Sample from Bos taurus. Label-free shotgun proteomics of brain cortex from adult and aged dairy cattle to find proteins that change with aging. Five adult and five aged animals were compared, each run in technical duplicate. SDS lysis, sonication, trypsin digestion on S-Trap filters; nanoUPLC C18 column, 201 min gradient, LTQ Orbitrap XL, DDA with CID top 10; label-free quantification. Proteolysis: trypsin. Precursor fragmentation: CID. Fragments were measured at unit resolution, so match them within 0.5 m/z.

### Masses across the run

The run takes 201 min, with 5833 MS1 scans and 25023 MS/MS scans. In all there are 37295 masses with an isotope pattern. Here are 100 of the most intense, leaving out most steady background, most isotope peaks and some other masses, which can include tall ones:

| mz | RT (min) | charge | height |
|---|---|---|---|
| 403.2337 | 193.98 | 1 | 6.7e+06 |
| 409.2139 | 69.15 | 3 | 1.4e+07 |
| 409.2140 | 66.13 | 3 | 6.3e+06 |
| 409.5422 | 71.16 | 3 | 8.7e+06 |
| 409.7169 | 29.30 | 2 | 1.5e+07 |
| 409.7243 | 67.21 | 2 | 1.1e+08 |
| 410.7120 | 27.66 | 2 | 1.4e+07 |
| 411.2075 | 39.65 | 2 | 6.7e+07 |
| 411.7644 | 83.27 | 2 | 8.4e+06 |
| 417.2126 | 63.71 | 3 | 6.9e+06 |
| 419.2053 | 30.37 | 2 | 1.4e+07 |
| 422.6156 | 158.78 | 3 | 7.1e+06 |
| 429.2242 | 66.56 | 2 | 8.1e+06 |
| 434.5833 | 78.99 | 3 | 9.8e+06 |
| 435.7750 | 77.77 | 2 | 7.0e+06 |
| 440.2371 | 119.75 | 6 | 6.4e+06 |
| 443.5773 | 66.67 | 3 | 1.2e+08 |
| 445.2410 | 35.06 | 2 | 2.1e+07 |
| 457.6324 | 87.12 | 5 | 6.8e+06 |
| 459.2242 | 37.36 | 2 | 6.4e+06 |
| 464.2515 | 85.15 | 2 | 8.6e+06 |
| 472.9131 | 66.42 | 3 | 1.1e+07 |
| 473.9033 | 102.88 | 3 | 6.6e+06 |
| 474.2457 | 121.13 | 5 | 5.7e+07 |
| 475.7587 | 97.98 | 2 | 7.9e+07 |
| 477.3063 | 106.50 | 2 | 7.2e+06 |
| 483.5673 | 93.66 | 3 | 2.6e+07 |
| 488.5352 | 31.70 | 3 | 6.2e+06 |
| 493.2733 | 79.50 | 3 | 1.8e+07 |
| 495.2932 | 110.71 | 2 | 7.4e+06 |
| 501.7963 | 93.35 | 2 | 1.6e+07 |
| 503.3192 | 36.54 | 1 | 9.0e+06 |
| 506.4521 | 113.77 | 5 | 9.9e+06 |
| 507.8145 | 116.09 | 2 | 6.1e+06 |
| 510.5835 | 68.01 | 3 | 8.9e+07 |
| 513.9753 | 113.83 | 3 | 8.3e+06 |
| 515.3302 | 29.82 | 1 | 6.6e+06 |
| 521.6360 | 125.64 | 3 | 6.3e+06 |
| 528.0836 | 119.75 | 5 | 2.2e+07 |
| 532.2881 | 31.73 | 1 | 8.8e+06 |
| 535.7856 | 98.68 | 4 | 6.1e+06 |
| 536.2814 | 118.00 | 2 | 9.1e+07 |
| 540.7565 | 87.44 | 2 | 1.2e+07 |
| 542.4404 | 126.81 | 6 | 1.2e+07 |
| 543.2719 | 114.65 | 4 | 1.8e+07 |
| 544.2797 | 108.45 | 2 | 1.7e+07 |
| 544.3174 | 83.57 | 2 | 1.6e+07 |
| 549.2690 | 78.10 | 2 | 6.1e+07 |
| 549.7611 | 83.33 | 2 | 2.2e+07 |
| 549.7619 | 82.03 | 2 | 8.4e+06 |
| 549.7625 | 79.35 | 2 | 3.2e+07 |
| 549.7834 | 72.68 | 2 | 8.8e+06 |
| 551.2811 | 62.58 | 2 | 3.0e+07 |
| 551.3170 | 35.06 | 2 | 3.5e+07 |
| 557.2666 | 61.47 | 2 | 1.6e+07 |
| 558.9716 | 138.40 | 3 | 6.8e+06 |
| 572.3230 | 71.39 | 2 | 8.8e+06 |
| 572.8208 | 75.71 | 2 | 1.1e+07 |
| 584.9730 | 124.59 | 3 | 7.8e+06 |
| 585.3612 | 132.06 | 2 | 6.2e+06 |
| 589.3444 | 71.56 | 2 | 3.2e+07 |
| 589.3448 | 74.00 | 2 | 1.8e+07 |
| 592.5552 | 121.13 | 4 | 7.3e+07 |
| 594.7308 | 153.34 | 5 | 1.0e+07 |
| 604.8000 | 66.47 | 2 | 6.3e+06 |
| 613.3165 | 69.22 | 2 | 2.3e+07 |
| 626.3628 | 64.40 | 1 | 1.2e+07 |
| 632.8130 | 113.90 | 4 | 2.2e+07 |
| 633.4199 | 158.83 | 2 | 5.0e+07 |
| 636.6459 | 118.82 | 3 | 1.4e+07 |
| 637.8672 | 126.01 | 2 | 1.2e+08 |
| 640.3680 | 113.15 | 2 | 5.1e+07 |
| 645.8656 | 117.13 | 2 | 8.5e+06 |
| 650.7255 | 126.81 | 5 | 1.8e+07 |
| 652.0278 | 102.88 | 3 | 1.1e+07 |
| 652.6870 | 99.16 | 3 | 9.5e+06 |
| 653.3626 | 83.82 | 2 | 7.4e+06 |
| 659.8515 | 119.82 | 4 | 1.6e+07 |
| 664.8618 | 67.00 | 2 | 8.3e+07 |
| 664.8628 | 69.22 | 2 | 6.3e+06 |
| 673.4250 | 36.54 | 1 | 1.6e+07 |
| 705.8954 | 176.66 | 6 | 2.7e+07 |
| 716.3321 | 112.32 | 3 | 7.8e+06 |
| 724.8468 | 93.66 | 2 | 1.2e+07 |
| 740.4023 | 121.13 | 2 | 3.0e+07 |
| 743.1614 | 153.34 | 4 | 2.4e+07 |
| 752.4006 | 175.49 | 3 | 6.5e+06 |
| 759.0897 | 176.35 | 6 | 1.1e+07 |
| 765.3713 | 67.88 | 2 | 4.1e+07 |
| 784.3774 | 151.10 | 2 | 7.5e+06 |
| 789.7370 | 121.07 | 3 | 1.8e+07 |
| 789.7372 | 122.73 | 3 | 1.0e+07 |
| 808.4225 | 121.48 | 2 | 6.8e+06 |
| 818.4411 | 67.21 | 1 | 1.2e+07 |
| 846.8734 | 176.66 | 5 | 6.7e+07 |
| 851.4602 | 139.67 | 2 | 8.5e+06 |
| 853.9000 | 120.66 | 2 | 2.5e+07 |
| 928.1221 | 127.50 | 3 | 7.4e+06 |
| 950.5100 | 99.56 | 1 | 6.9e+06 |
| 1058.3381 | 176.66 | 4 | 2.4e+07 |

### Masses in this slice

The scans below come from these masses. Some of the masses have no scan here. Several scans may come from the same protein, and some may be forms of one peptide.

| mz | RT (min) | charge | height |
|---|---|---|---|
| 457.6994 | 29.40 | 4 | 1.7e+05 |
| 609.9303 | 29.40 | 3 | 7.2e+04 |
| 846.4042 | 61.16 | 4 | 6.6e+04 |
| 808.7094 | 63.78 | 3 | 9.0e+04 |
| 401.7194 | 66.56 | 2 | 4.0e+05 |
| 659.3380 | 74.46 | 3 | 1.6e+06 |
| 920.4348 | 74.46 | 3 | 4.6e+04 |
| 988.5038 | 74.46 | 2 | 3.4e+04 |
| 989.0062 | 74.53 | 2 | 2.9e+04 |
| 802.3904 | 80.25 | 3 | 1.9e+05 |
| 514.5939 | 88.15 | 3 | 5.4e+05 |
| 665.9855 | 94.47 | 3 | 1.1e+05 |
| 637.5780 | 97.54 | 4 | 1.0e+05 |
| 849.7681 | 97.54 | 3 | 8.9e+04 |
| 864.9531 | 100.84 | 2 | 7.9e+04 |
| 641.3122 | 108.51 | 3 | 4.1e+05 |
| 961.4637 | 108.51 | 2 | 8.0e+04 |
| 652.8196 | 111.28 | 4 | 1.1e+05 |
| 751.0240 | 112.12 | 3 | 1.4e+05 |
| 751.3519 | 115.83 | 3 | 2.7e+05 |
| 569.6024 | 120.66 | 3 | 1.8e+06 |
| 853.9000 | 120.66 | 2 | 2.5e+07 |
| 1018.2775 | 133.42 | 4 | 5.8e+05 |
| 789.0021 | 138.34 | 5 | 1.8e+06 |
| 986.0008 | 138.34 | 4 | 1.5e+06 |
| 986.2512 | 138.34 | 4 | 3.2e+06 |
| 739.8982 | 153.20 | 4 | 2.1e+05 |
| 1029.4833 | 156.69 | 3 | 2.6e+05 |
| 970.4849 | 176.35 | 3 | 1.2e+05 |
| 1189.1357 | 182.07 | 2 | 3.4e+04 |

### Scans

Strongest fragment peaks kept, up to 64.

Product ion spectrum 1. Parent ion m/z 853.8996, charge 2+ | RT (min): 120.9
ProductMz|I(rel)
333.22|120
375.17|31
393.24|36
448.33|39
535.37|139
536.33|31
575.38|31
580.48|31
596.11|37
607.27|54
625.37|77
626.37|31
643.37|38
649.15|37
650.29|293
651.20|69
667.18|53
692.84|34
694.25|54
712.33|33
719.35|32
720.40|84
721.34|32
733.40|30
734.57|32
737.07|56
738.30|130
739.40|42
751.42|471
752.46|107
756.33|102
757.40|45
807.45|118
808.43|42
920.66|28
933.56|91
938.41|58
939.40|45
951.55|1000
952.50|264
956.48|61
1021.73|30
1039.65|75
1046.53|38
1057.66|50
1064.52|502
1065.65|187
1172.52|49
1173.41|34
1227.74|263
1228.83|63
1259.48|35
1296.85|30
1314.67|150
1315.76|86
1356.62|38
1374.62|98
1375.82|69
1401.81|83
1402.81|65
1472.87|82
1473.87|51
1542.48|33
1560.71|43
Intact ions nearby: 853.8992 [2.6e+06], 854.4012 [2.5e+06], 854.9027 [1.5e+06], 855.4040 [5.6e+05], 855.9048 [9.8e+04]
Assignments:
333.22,y2 +WK
448.33,y3 +D
535.37,y4 +S
650.29,y5 +D
751.42,y6 +T
951.55,y8 +SL
1064.52,y9 +L
1227.74,y10 +Y
1314.67,y11 +S
1401.81,y12 +S
1472.87,y13 +A
737.07,y13²⁺
393.24,b4
643.37,b6 +SY
756.33,b7 +L
956.48,b9 +SL
1057.66,b10 +T
1172.52,b11 +D
1259.48,b12 +S
1374.62,b13 +D
1560.71,b14 +W
733.40,y6-H2O
933.56,y8-H2O
1046.53,y9-H2O
375.17,b4-H2O
625.37,b6-H2O
738.30,b7-H2O
938.41,b9-H2O
1039.65,b10-H2O
1356.62,b13-H2O
536.33,y4 isotope
626.37,b6-H2O isotope
651.20,y5 isotope
739.40,b7-H2O isotope
752.46,y6 isotope
757.40,b7 isotope
952.50,y8 isotope
1065.65,y9 isotope
1173.41,b11 isotope
1228.83,y10 isotope
1315.76,y11 isotope
1375.82,b13 isotope
1402.81,y12 isotope
1473.87,y13 isotope
Leading candidate: YAASSYLSLTDSDWK, 99%
Source protein: Ig-like domain-containing protein (A0AAA9TYE7)

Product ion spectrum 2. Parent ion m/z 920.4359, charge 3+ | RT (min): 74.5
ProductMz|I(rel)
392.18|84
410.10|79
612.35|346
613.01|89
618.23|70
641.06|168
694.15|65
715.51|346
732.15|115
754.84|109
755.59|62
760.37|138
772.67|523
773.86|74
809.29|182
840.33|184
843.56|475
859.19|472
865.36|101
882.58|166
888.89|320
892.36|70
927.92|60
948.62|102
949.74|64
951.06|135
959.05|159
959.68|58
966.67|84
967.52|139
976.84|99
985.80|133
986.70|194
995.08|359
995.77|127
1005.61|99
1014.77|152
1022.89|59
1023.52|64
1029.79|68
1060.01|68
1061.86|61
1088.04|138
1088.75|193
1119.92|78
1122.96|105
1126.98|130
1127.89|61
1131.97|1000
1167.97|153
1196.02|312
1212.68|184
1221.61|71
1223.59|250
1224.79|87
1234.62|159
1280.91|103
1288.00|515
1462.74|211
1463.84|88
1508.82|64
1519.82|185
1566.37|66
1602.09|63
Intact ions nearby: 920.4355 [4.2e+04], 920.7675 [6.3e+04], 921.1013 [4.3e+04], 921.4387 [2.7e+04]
Assignments: none
Leading candidate: unassigned

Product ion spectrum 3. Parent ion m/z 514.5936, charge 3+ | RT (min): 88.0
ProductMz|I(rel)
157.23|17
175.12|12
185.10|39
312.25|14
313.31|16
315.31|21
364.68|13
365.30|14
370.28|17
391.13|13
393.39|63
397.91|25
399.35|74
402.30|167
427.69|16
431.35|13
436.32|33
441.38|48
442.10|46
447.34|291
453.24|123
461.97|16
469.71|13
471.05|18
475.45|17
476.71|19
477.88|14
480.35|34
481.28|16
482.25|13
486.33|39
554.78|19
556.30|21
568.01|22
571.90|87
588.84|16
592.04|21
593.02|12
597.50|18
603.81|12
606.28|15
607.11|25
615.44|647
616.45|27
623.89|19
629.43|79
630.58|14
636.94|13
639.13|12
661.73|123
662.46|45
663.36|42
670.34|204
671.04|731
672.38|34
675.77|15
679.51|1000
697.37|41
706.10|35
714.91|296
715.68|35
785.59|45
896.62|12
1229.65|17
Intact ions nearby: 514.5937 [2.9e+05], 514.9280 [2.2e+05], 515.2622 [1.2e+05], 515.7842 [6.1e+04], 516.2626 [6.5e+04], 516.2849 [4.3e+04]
Assignments:
399.35,y3 +SHR
629.43,y5 +MV
315.31,y5²⁺
785.59,y7 +GV
393.39,y7²⁺
571.90,y10²⁺ +NGW
615.44,y11²⁺ +S
679.51,y12²⁺ +Q
453.24,y12³⁺
714.91,y13²⁺ +A
185.10,b2 +LA
480.35,y4-H2O
670.34,y12-H2O²⁺
447.34,y12-H2O³⁺
706.10,y13-H2O²⁺
630.58,y5 isotope
Leading candidate: LAQSNGWGVMVSHR, 99%
Source protein: Alpha-enolase (ENO1, Q9XSJ4) (or a close relative)

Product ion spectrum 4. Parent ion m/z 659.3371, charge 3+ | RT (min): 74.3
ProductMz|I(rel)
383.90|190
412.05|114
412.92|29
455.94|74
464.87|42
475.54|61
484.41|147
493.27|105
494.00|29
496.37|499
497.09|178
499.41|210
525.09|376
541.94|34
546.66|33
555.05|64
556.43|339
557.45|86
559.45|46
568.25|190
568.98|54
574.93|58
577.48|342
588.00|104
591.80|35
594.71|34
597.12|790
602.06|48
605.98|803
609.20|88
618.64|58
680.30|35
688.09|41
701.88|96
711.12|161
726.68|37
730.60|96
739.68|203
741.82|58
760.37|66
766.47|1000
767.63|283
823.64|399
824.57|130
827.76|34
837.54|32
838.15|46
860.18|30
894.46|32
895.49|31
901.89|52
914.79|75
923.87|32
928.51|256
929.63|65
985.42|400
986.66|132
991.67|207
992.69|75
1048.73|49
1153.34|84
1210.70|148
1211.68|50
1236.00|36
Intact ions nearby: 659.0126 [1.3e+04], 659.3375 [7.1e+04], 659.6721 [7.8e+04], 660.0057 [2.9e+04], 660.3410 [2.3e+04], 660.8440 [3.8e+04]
Assignments:
499.41,y5
556.43,y6 +G
766.47,y8 +PI
383.90,y8²⁺
823.64,y9 +G
991.67,y11 +PA
496.37,y11²⁺
1048.73,y12 +G
525.09,y12²⁺
609.20,y14²⁺ +PA
688.09,y16²⁺ +TG
760.37,b8
928.51,b10 +PA
464.87,b10²⁺
985.42,b11 +G
493.27,b11²⁺
541.94,b12²⁺ +P
577.48,b13²⁺ +A
1210.70,b14 +G
605.98,b14²⁺
711.12,b16²⁺ +PI
739.68,b17²⁺ +G
837.54,b19²⁺ +PV
484.41,b11-H2O²⁺
597.12,b14-H2O²⁺
701.88,b16-H2O²⁺
730.60,b17-H2O²⁺
557.45,y6 isotope
767.63,y8 isotope
824.57,y9 isotope
929.63,b10 isotope
992.69,y11 isotope
1211.68,b14 isotope
Leading candidate: SGDRGETGPAGPAGPIGPVGAR, 99%
Source protein: Collagen alpha-1(I) chain (COL1A1, P02453)

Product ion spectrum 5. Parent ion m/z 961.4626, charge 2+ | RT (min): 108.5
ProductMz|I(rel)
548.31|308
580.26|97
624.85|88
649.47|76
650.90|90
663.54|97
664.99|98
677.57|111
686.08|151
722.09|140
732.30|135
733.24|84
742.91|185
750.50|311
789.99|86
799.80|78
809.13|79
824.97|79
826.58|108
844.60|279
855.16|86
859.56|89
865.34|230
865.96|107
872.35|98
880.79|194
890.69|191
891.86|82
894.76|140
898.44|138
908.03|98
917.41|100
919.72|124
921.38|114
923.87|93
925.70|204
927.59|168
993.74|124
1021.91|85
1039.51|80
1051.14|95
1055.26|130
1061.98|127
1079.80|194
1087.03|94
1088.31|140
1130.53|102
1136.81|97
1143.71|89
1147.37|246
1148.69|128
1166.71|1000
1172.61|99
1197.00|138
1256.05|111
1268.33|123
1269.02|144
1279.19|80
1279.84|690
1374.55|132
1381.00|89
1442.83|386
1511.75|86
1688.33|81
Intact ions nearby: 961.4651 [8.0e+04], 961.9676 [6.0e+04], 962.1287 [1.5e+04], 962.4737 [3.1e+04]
Compared with scan 1, the neutral mass is about 215.13 Da heavier. Recurring here: scan 1's b11 and b13. Shifted by that mass: scan 1's y2 to 548.31 (y4 here), y3 to 663.54 (y5 here), y4 to 750.50 (y6 here), y5 to 865.34 (y7 here), y8 to 1166.71 (y10 here).
Assignments:
548.31,y4
663.54,y5 +D
750.50,y6 +S
865.34,y7 +D
1079.80,y9 +LT
1166.71,y10 +S
1279.84,y11 +L
1442.83,y12 +Y
722.09,y12²⁺
809.13,y14²⁺ +SS
844.60,y15²⁺ +A
1172.61,b11
1374.55,b13 +SD
1148.69,y10-H2O
1511.75,y13-H2O
799.80,y14-H2O²⁺
1039.51,b10-H2O
Leading candidate: YAASSYLSLTDSDWKSK, 99%
Source protein: Ig-like domain-containing protein (A0AAA9TYE7)

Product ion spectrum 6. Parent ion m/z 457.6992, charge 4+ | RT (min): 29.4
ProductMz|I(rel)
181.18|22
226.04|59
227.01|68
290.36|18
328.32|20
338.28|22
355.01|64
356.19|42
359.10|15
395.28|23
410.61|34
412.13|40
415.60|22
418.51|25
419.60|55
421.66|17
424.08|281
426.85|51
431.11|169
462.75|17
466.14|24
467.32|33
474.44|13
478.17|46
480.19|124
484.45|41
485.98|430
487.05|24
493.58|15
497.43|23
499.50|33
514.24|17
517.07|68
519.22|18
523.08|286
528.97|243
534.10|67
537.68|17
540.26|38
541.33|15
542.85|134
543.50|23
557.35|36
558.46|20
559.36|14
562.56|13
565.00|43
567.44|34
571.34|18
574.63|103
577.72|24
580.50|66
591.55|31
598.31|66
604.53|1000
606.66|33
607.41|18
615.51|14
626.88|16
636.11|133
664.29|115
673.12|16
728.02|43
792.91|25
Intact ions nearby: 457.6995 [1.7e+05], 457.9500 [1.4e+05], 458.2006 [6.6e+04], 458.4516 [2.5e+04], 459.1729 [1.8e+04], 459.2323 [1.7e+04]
Assignments:
542.85,y9²⁺
636.11,y11²⁺ +GE
485.98,y13³⁺ +GK
523.08,y14-H2O³⁺
412.13,b4-H2O
540.26,b5-H2O
541.33,b5-H2O isotope
Leading candidate: QDEGKGEEREADQEHA, 99%
Source protein: Neuromodulin (GAP43, P06836)

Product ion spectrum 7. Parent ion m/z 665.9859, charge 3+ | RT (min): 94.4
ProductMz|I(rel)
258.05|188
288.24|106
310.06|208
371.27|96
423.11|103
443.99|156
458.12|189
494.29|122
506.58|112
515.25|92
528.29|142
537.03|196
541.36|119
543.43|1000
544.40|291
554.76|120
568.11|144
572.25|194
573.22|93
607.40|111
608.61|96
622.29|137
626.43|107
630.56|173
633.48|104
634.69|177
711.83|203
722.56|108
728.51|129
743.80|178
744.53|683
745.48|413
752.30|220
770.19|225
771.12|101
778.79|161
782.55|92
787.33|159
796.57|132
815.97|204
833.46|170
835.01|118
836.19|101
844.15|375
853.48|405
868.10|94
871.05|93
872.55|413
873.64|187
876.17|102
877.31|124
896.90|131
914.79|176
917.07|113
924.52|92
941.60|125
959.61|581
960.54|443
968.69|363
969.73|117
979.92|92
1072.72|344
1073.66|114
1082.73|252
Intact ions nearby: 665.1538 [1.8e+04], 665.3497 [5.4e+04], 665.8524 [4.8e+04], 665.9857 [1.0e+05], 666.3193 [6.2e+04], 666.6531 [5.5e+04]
Assignments:
796.57,y6
853.48,y7 +G
968.69,y8 +D
1082.73,y9 +N
752.30,y12²⁺ +YAW
877.31,y14²⁺ +HL
494.29,b4
728.51,b6 +YA
914.79,b7 +W
458.12,b7²⁺
515.25,b8²⁺ +N
844.15,b14²⁺
969.73,y8 isotope
Leading candidate: DKHLYAWNDGNQMIYK, 99%
Source protein: Olfactomedin like 1 (OLFML1, F1N583)

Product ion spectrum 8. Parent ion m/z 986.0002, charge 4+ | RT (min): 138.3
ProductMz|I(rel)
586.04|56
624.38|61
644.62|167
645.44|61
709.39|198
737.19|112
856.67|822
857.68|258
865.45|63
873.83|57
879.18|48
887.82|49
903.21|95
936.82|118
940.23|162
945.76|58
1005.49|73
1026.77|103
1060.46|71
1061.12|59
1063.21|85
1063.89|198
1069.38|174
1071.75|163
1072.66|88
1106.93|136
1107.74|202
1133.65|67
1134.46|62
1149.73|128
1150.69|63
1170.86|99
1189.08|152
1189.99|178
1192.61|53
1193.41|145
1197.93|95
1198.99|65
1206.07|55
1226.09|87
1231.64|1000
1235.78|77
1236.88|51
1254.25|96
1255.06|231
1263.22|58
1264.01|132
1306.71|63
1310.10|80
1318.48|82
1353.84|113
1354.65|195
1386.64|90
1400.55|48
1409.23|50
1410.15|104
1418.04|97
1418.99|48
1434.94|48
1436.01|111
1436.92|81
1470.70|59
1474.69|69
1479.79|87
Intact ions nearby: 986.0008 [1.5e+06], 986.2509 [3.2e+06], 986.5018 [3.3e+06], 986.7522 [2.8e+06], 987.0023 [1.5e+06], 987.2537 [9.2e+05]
Assignments:
644.62,y6
856.67,y8 +PD
1071.75,y10 +SK
1170.86,y11 +V
586.04,y11²⁺
936.82,y17²⁺
1133.65,y20²⁺ +EQH
1197.93,y21²⁺ +Q
1318.48,y23²⁺ +QI
1353.84,y24²⁺ +A
1418.04,y25²⁺ +Q
1474.69,y26²⁺ +L
1106.93,y29³⁺ +IQE
624.38,b5
865.45,b7 +IQ
1107.74,b9 +EL
1235.78,b10 +Q
1306.71,b11 +A
1434.94,b12 +Q
1263.22,b21²⁺
1386.64,b23²⁺ +MD
1436.01,b24²⁺ +V
903.21,b15²⁺ or y24³⁺
1069.38,y19²⁺ or y28³⁺
1254.25,y22²⁺ or b21-H2O²⁺
645.44,y6 isotope
857.68,y8 isotope
1072.66,y10 isotope
1236.88,b10 isotope
Leading candidate: LHDEEIQELQAQIQEQHVQIDMDVSKPDLTAALR, 99%
Source protein: Vimentin (VIM, P48616)

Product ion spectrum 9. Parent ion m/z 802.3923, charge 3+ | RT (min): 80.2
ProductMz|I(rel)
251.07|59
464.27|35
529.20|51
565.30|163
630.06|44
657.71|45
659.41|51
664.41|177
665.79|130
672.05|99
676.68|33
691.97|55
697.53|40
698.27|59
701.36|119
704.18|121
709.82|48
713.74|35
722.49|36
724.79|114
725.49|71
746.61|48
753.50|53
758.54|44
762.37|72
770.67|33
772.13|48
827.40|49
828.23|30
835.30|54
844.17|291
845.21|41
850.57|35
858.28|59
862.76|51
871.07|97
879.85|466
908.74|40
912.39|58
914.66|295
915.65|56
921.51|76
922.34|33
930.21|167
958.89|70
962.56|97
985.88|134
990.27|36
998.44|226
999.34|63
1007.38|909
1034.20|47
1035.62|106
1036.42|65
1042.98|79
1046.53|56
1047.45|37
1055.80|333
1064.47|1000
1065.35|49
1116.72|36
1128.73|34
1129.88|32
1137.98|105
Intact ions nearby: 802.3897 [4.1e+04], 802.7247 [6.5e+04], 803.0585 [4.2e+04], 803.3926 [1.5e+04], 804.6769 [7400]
Assignments:
464.27,y4
565.30,y5 +T
664.41,y6 +V
827.40,y7 +Y
914.66,y8 +S
722.49,y13²⁺
844.17,y15²⁺ +SR
879.85,y16²⁺ +A
930.21,y17²⁺ +T
1007.38,y19²⁺ +PG
672.05,y19³⁺
1035.62,y20²⁺ +G
1064.47,y21²⁺ +G
1137.98,y22²⁺ +F
962.56,b10
746.61,b15²⁺
701.36,b8-H2O
998.44,y19-H2O²⁺ or y19-NH3²⁺
828.23,y7 isotope
915.65,y8 isotope
Leading candidate: MFGGPGTASRPSSTR[+0.9840]SYVTTSTR, 85%
Source protein: Vimentin (VIM, P48616)

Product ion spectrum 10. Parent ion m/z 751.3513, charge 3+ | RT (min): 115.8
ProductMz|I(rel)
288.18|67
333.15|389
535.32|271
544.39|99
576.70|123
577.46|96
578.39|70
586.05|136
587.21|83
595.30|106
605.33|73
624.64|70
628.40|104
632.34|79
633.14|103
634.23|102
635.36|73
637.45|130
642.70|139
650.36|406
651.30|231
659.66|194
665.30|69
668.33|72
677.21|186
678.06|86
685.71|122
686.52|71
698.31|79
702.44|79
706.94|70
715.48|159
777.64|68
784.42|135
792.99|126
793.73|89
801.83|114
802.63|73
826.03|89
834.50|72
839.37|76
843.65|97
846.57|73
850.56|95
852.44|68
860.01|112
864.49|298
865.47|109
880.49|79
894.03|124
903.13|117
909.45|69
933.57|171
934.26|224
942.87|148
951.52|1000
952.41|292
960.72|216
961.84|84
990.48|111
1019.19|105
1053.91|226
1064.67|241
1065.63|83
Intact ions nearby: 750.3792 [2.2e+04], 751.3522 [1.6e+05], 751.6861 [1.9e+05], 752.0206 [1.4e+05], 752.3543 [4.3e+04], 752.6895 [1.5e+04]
Against scan 1, the neutral mass is about 545.25 Da heavier. Shared peaks include scan 1's y2, y4, y5, y8 and y9.
Assignments:
333.15,y2 +WK
535.32,y4 +SD
650.36,y5 +D
864.49,y7 +LT
951.52,y8 +S
1064.67,y9 +L
1019.19,y18²⁺
903.13,b17²⁺
960.72,b18²⁺ +D
632.34,y5-H2O
605.33,y10-H2O²⁺
834.50,b8-NH3
586.05,b11-H2O²⁺
792.99,b15-H2O²⁺
850.56,b16-H2O²⁺
894.03,b17-H2O²⁺
865.47,y7 isotope
952.41,y8 isotope
1065.63,y9 isotope
Leading candidate: QSN[+0.9840]SKYAASSYLSLTDSDWK, 65%; or Q[+0.9840]SNSKYAASSYLSLTDSDWK, 10%
Positional isomers that this scan does not fully resolve.
Source protein: Ig-like domain-containing protein (A0AAA9TYE7), if the peptide is right

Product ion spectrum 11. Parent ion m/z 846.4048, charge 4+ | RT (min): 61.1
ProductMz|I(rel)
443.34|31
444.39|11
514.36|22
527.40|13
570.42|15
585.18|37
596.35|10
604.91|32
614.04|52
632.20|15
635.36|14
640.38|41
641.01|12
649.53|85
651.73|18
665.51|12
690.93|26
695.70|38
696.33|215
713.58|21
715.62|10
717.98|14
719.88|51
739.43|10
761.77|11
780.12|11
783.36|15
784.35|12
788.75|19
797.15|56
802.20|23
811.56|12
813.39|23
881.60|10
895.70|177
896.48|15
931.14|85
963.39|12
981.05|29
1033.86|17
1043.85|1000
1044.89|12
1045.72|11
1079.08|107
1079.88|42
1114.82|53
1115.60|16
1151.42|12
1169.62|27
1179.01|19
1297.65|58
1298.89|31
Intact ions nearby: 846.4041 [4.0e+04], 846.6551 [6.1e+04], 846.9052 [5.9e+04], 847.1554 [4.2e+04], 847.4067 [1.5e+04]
Assignments:
895.70,y18²⁺
931.14,y19²⁺ +A
1043.85,y21²⁺ +PQ
696.33,y21³⁺
1079.08,y22²⁺ +A
1114.82,y23²⁺ +A
981.05,y30³⁺
443.34,b5
514.36,b11²⁺
614.04,b13²⁺ +QA
1297.65,b14 +A
649.53,b14²⁺
1169.62,y24-H2O²⁺
444.39,b5 isotope
Leading candidate: KGEGAPDAATEQAAPQAPAPSEEKAGSAETESATK, 90%
Source protein: Neuromodulin (GAP43, P06836)

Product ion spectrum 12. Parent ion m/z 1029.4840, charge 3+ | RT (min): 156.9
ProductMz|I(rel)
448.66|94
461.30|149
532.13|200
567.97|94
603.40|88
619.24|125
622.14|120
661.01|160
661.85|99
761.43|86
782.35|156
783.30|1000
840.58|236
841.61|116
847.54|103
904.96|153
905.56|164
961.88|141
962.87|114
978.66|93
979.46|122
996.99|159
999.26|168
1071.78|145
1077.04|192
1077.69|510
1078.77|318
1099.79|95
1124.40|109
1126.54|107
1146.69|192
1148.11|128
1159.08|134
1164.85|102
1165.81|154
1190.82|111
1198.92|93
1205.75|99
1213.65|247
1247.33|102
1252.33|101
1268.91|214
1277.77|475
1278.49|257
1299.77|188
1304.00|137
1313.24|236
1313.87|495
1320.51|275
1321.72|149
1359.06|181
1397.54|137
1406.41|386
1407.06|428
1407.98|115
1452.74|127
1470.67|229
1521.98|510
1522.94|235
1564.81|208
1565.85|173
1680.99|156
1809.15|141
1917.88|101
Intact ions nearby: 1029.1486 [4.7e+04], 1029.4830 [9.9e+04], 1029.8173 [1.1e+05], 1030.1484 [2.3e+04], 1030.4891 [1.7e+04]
Assignments:
461.30,y3 +WQK
532.13,y4 +A
847.54,y6 +WE
1205.75,y9 +QDD
603.40,y9²⁺
1320.51,y10 +D
661.01,y10²⁺
1564.81,y12 +PF
783.30,y12²⁺
840.58,y13²⁺ +D
904.96,y14²⁺ +E
961.88,y15²⁺ +I
619.24,b5
782.35,b6 +Y
978.66,b8 +PV
1164.85,b10 +VS
1407.06,b12 +IE
1521.98,b13 +D
761.43,b13²⁺
1313.24,b22²⁺
1406.41,b23²⁺ +W
1146.69,b10-H2O
1268.91,b21-H2O²⁺
1077.69,y8 or b9
1277.77,b11 or b21²⁺
1407.98,b12 isotope
1522.94,b13 isotope
1565.85,y12 isotope
Leading candidate: SFIRDYPVVSIEDPFDQDDWEAWQK via the M+1 peak, 65%; or SFIRDYPVVSIEDPFDQ[+0.9840]DDWEAWQK, 5%; or SFIR[+0.9840]DYPVVSIEDPFDQDDWEAWQK, 5%
Source protein: Alpha-enolase (ENO1, Q9XSJ4), if the peptide is right

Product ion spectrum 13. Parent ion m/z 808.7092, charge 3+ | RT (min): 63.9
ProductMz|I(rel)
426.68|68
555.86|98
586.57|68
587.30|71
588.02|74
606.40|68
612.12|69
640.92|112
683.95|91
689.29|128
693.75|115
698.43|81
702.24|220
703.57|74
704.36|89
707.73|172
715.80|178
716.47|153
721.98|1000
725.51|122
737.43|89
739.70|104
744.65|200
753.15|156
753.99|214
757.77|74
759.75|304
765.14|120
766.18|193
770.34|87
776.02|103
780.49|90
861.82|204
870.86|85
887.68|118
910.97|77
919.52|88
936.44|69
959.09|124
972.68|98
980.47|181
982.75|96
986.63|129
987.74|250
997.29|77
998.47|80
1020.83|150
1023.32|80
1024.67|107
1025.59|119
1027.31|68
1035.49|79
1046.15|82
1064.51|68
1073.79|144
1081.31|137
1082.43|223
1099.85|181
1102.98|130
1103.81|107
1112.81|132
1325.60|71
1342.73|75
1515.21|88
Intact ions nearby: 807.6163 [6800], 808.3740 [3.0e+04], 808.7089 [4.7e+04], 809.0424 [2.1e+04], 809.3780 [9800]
Assignments:
765.14,y6
980.47,y8 +SQ
1081.31,y9 +T
1325.60,y11 +N[+0.9840]E
861.82,y15²⁺
919.52,y16²⁺ +D
1112.81,y19²⁺ +ETR
587.30,b5
702.24,b6 +D
986.63,b9 +GQV
683.95,b18³⁺
1082.43,b19²⁺ +D
721.98,b19³⁺
759.75,b20³⁺ +L
1064.51,y9-NH3
Leading candidate: TVETRDGQVIN[+0.9840]ETSQHHDDLE, 45%; or TVETRDGQVINETSQHHDDLE via the M+1 peak, 30%; or TVETRDGQVINETSQ[+0.9840]HHDDLE, 15%
Source protein: Vimentin (VIM, P48616)

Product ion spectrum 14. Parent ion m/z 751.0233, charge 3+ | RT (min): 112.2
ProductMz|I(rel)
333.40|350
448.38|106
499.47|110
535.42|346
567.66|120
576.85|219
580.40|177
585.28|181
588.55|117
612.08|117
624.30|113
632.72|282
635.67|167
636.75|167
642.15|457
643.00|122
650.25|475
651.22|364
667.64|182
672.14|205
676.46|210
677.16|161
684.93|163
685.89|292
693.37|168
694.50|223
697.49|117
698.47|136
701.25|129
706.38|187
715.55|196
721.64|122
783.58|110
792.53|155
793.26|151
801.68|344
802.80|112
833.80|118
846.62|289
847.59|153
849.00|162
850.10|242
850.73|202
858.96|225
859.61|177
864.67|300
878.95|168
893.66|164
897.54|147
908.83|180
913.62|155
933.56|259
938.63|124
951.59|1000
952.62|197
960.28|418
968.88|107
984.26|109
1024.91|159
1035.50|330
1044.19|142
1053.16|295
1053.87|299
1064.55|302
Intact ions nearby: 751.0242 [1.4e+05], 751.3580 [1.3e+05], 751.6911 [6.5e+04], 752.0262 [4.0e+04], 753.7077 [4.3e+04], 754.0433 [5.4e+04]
Relative to scan 1, the neutral mass is about 544.26 Da heavier. The peaks in common include scan 1's y2, y3, y4, y5, y8 and y9.
Assignments:
333.40,y2 +WK
448.38,y3 +D
535.42,y4 +S
650.25,y5 +D
864.67,y7 +LT
951.59,y8 +S
1064.55,y9 +L
694.50,b13²⁺
801.68,b15²⁺ +LT
858.96,b16²⁺ +D
960.28,b18²⁺ +SD
933.56,y8-H2O
1053.16,b19²⁺ or y19-H2O²⁺
952.62,y8 isotope
Leading candidate: QSNSKYAASSYLSLTDSDWK, 99%
Source protein: Ig-like domain-containing protein (A0AAA9TYE7)

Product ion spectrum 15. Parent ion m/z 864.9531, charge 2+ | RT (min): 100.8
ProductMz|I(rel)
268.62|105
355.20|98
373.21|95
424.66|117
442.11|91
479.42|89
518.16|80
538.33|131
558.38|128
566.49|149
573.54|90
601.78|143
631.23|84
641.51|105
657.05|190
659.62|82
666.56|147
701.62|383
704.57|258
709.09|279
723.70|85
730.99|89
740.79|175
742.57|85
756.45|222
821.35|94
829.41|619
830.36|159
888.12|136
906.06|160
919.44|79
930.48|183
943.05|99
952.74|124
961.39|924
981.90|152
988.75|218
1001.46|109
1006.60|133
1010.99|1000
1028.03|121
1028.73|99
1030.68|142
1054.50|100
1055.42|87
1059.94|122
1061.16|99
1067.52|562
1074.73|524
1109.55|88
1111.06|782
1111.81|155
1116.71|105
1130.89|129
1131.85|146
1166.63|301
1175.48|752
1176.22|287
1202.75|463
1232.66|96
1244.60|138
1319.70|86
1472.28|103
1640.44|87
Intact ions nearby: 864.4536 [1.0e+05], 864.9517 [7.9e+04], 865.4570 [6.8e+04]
Assignments: none
Leading candidate: none found

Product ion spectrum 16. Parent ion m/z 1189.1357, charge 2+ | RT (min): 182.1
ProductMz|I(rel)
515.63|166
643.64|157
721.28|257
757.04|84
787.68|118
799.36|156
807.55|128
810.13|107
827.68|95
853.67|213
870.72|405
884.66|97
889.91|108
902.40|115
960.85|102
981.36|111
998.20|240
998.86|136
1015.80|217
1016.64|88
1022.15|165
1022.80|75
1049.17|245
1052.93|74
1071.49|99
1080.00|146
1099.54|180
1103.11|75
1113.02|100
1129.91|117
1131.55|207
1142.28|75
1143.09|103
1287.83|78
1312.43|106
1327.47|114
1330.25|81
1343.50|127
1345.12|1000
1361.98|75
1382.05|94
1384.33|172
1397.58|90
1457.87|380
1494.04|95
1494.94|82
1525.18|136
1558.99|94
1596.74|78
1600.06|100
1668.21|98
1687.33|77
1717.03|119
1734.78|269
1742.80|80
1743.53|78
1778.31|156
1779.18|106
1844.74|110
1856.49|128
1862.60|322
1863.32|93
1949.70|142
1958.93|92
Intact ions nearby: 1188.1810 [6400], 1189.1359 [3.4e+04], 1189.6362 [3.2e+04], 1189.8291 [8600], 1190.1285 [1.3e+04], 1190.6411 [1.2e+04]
Assignments:
515.63,y4
643.64,y5 +Q
870.72,y7 +NL
998.86,y8 +Q
1129.91,y9 +M
1287.83,y11 +SA
1345.12,y12 +G
1457.87,y13 +L
1103.11,y20²⁺
807.55,b8
1863.32,b18
853.67,y7-NH3
1015.80,b10-H2O
1361.98,b14-H2O
1717.03,b17-H2O
1016.64,b10-H2O isotope
Leading candidate: ATYSVLGDILGSAMQNLQNLLR, 99%
Source protein: Pregnancy zone protein (LOC506828, F1MJK3)

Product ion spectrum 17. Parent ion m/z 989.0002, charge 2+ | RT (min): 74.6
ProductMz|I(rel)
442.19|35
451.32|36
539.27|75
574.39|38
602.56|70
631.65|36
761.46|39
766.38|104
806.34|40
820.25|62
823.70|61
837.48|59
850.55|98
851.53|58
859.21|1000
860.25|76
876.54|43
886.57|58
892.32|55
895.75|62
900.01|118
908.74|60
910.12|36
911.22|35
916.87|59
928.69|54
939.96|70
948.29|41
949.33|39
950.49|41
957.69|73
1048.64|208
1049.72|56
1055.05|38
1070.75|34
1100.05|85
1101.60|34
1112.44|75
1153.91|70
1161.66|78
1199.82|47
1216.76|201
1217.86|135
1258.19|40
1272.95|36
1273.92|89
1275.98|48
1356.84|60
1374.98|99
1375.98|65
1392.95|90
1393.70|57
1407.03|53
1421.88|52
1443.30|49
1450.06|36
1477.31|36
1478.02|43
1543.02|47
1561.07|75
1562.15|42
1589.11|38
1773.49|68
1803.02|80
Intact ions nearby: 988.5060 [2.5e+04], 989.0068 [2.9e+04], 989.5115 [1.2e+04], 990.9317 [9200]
Assignments:
766.38,y8
823.70,y9 +G
1048.64,y12 +GPA
1216.76,y14 +PA
1273.92,y15 +G
1374.98,y16 +T
1561.07,y18 +GE
859.21,y19²⁺ +R
916.87,y20²⁺ +D
602.56,b6
928.69,b10
1153.91,b13 +GPA
1478.02,b17
1199.82,y14-NH3
1356.84,y16-H2O
1543.02,y18-H2O
574.39,a6
957.69,a11
1392.95,a16
1049.72,y12 isotope
1217.86,y14 isotope
1375.98,y16 isotope
1562.15,y18 isotope
Leading candidate: SGDRGETGPAGPAGPIGPVGAR via the M+1 peak, 35%
Source protein: Collagen alpha-1(I) chain (COL1A1, P02453), if the peptide is right

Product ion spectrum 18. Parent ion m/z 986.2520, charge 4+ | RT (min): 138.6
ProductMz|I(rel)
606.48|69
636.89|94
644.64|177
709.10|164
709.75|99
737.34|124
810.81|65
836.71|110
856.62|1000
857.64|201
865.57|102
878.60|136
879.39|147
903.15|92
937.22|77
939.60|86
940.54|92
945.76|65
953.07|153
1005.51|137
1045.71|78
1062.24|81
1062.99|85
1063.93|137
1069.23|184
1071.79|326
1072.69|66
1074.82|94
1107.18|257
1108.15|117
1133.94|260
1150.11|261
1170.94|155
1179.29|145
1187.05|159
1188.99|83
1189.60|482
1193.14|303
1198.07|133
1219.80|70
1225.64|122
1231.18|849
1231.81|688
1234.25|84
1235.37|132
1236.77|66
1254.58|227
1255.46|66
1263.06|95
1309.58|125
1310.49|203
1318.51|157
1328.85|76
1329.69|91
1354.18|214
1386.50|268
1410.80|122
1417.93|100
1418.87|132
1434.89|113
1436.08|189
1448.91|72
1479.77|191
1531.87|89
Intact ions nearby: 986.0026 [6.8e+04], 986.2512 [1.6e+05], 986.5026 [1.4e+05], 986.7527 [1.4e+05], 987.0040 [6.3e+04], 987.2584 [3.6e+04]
Against scan 8, this peptide measures about 1.01 Da heavier. The peaks in common include scan 8's b7, b12, y6, y8, y10, y11 and y17²⁺.
Assignments:
644.64,y6
856.62,y8 +PD
1071.79,y10 +SK
1170.94,y11 +V
1531.87,y14 +DMD
937.22,y17²⁺ +VQ[+0.9840]I
1193.14,y31³⁺
737.34,b6
865.57,b7 +Q
1434.89,b12
903.15,b15²⁺ +IQE
1479.77,b25²⁺
1062.24,b27³⁺ +KP
606.48,b5-H2O
709.10,y13²⁺ or b12-H2O²⁺
857.64,y8 isotope
1072.69,y10 isotope
Leading candidate: LHDEEIQELQAQIQEQHVQ[+0.9840]IDMDVSKPDLTAALR, 60%; or LHDEEIQELQAQIQEQ[+0.9840]HVQIDMDVSKPDLTAALR, 10%; or LHDEEIQELQAQIQEQHVQIDMDVSKPDLTAALR via the M+1 peak, 10%; or LHDEEIQELQAQIQ[+0.9840]EQHVQIDMDVSKPDLTAALR, 5%
Source protein: Vimentin (VIM, P48616)

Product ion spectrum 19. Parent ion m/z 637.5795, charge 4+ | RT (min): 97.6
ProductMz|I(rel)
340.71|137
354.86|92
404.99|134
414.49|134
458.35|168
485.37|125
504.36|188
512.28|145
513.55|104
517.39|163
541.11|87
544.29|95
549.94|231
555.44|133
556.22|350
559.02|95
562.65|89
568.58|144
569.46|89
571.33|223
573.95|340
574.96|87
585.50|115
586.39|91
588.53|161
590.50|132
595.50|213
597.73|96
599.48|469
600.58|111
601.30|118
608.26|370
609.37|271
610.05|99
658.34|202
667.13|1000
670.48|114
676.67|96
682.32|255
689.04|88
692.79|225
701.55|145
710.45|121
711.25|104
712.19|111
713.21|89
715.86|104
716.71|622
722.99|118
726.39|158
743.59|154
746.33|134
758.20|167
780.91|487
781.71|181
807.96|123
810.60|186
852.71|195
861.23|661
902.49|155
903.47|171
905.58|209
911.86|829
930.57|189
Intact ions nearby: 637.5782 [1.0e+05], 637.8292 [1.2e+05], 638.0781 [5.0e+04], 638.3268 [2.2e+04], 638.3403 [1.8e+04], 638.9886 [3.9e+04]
Assignments:
504.36,y4
905.58,y8
573.95,y10²⁺ +LK
667.13,y12²⁺ +DA
716.71,y13²⁺ +V
780.91,y14²⁺ +E
861.23,y15²⁺ +C[+57.0215]
911.86,y16²⁺ +T
512.28,b4
726.39,b6 +TL
414.49,b7²⁺ +T
559.02,b9²⁺ +C[+57.0215]E
701.55,b12²⁺ +VDA
758.20,b13²⁺ +L
608.26,y16³⁺ or b10²⁺
Leading candidate: RQVQTLTC[+57.0215]EVDALKGTNESLER, 98%
Source protein: Vimentin (VIM, P48616)

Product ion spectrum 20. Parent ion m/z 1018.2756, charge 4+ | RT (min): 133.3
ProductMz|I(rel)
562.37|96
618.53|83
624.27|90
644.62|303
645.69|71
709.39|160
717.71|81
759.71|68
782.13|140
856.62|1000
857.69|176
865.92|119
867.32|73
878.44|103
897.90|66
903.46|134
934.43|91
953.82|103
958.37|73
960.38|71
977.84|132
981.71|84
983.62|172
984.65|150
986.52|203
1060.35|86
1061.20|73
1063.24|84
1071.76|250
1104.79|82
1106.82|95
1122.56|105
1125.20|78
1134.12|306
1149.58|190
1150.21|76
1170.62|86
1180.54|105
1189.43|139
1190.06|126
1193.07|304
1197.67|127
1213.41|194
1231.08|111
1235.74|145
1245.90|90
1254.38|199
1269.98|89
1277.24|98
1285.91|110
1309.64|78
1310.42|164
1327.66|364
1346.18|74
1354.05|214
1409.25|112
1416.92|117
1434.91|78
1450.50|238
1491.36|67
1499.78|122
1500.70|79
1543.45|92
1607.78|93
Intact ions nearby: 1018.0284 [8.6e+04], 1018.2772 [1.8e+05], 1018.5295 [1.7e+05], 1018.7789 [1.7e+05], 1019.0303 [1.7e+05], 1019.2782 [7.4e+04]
Assignments:
644.62,y6
759.71,y7 +D
856.62,y8 +P
984.65,y9 +K
1071.76,y10 +S
1285.91,y12 +DV
1416.92,y13 +M
1134.12,y20²⁺
903.46,y24³⁺
983.62,y26³⁺ +LQ
1193.07,y31³⁺
1277.24,y33³⁺ +HD
1122.56,b9
1235.74,b10 +L
618.53,b10²⁺
1434.91,b12 +QA
782.13,b13²⁺ +Q
1149.58,b19²⁺
1327.66,b22²⁺ +QID
1607.78,b27²⁺
1125.20,y20-H2O²⁺
1245.90,y22-H2O²⁺
1491.36,b25-H2O²⁺
645.69,y6 isotope
857.69,y8 isotope
Leading candidate: KLHDEEIQELQAQIQEQ[+0.9840]HVQIDMDVSKPDLTAALR, 40%; or KLHDEEIQELQAQ[+0.9840]IQEQHVQIDMDVSKPDLTAALR, 20%; or KLHDEEIQELQAQIQEQHVQIDMDVSKPDLTAALR via the M+1 peak, 15%; or KLHDEEIQELQAQIQEQHVQ[+0.9840]IDMDVSKPDLTAALR, 10%
Source protein: Vimentin (VIM, P48616), if the peptide is right

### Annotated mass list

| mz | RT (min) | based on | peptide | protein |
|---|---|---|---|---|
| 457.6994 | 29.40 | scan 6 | QDEGKGEEREADQEHA | GAP43 |
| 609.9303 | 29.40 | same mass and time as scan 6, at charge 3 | QDEGKGEEREADQEHA | GAP43 |
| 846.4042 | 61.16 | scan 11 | KGEGAPDAATEQAAPQAPAPSEEKAGSAETESATK | GAP43 |
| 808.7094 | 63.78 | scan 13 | TVETRDGQVIN[+0.9840]ETSQHHDDLE (modification uncertain) | VIM |
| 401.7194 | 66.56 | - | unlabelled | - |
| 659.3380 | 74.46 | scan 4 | SGDRGETGPAGPAGPIGPVGAR | COL1A1 |
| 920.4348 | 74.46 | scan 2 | unlabelled | - |
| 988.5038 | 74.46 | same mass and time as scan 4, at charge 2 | SGDRGETGPAGPAGPIGPVGAR | COL1A1 |
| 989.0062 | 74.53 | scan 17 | SGDRGETGPAGPAGPIGPVGAR via the M+1 peak (only a guess) | COL1A1, if the peptide is right |
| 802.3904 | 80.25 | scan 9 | MFGGPGTASRPSSTR[+0.9840]SYVTTSTR | VIM |
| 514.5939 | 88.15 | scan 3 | LAQSNGWGVMVSHR | ENO1 (or a close relative) |
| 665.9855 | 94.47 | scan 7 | DKHLYAWNDGNQMIYK | OLFML1 |
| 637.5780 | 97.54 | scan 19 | RQVQTLTC[+57.0215]EVDALKGTNESLER | VIM |
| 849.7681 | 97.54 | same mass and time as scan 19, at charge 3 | RQVQTLTC[+57.0215]EVDALKGTNESLER | VIM |
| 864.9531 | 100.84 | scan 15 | unlabelled | - |
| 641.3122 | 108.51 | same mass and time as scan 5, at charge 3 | YAASSYLSLTDSDWKSK | Ig-like domain-containing protein (A0AAA9TYE7) |
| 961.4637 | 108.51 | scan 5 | YAASSYLSLTDSDWKSK | Ig-like domain-containing protein (A0AAA9TYE7) |
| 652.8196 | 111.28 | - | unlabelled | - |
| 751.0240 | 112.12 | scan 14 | QSNSKYAASSYLSLTDSDWK | Ig-like domain-containing protein (A0AAA9TYE7) |
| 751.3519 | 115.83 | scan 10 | QSN[+0.9840]SKYAASSYLSLTDSDWK (uncertain) | Ig-like domain-containing protein (A0AAA9TYE7), if the peptide is right |
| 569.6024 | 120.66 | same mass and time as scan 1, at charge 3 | YAASSYLSLTDSDWK | Ig-like domain-containing protein (A0AAA9TYE7) |
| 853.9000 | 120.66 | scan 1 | YAASSYLSLTDSDWK | Ig-like domain-containing protein (A0AAA9TYE7) |
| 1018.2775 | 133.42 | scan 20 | KLHDEEIQELQAQIQEQ[+0.9840]HVQIDMDVSKPDLTAALR (only a guess) | VIM, if the peptide is right |
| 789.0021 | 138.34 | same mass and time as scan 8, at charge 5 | LHDEEIQELQAQIQEQHVQIDMDVSKPDLTAALR | VIM |
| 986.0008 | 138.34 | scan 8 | LHDEEIQELQAQIQEQHVQIDMDVSKPDLTAALR | VIM |
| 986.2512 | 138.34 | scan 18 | LHDEEIQELQAQIQEQHVQ[+0.9840]IDMDVSKPDLTAALR (modification uncertain) | VIM |
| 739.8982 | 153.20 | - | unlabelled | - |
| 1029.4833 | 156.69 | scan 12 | SFIRDYPVVSIEDPFDQDDWEAWQK via the M+1 peak (uncertain) | ENO1, if the peptide is right |
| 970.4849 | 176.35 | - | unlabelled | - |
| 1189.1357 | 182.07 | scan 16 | ATYSVLGDILGSAMQNLQNLLR | Pregnancy zone protein (F1MJK3) |

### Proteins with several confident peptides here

- Scans 1, 5 and 14: 3 peptides of Ig-like domain-containing protein (A0AAA9TYE7). These scans cover residues 61-82 of its 106 residues. Scan 10 may belong here too.
- Scans 6 and 11: 2 peptides of Neuromodulin (GAP43, P06836). These scans cover residues 115-149 and 227-242 of its 242 residues.
- Scans 8, 9, 13, 18 and 19: 4 peptides of Vimentin (VIM, P48616). These scans cover residues 14-36, 237-270, 321-342 and 446-466 of its 466 residues. Scan 20 may belong here too.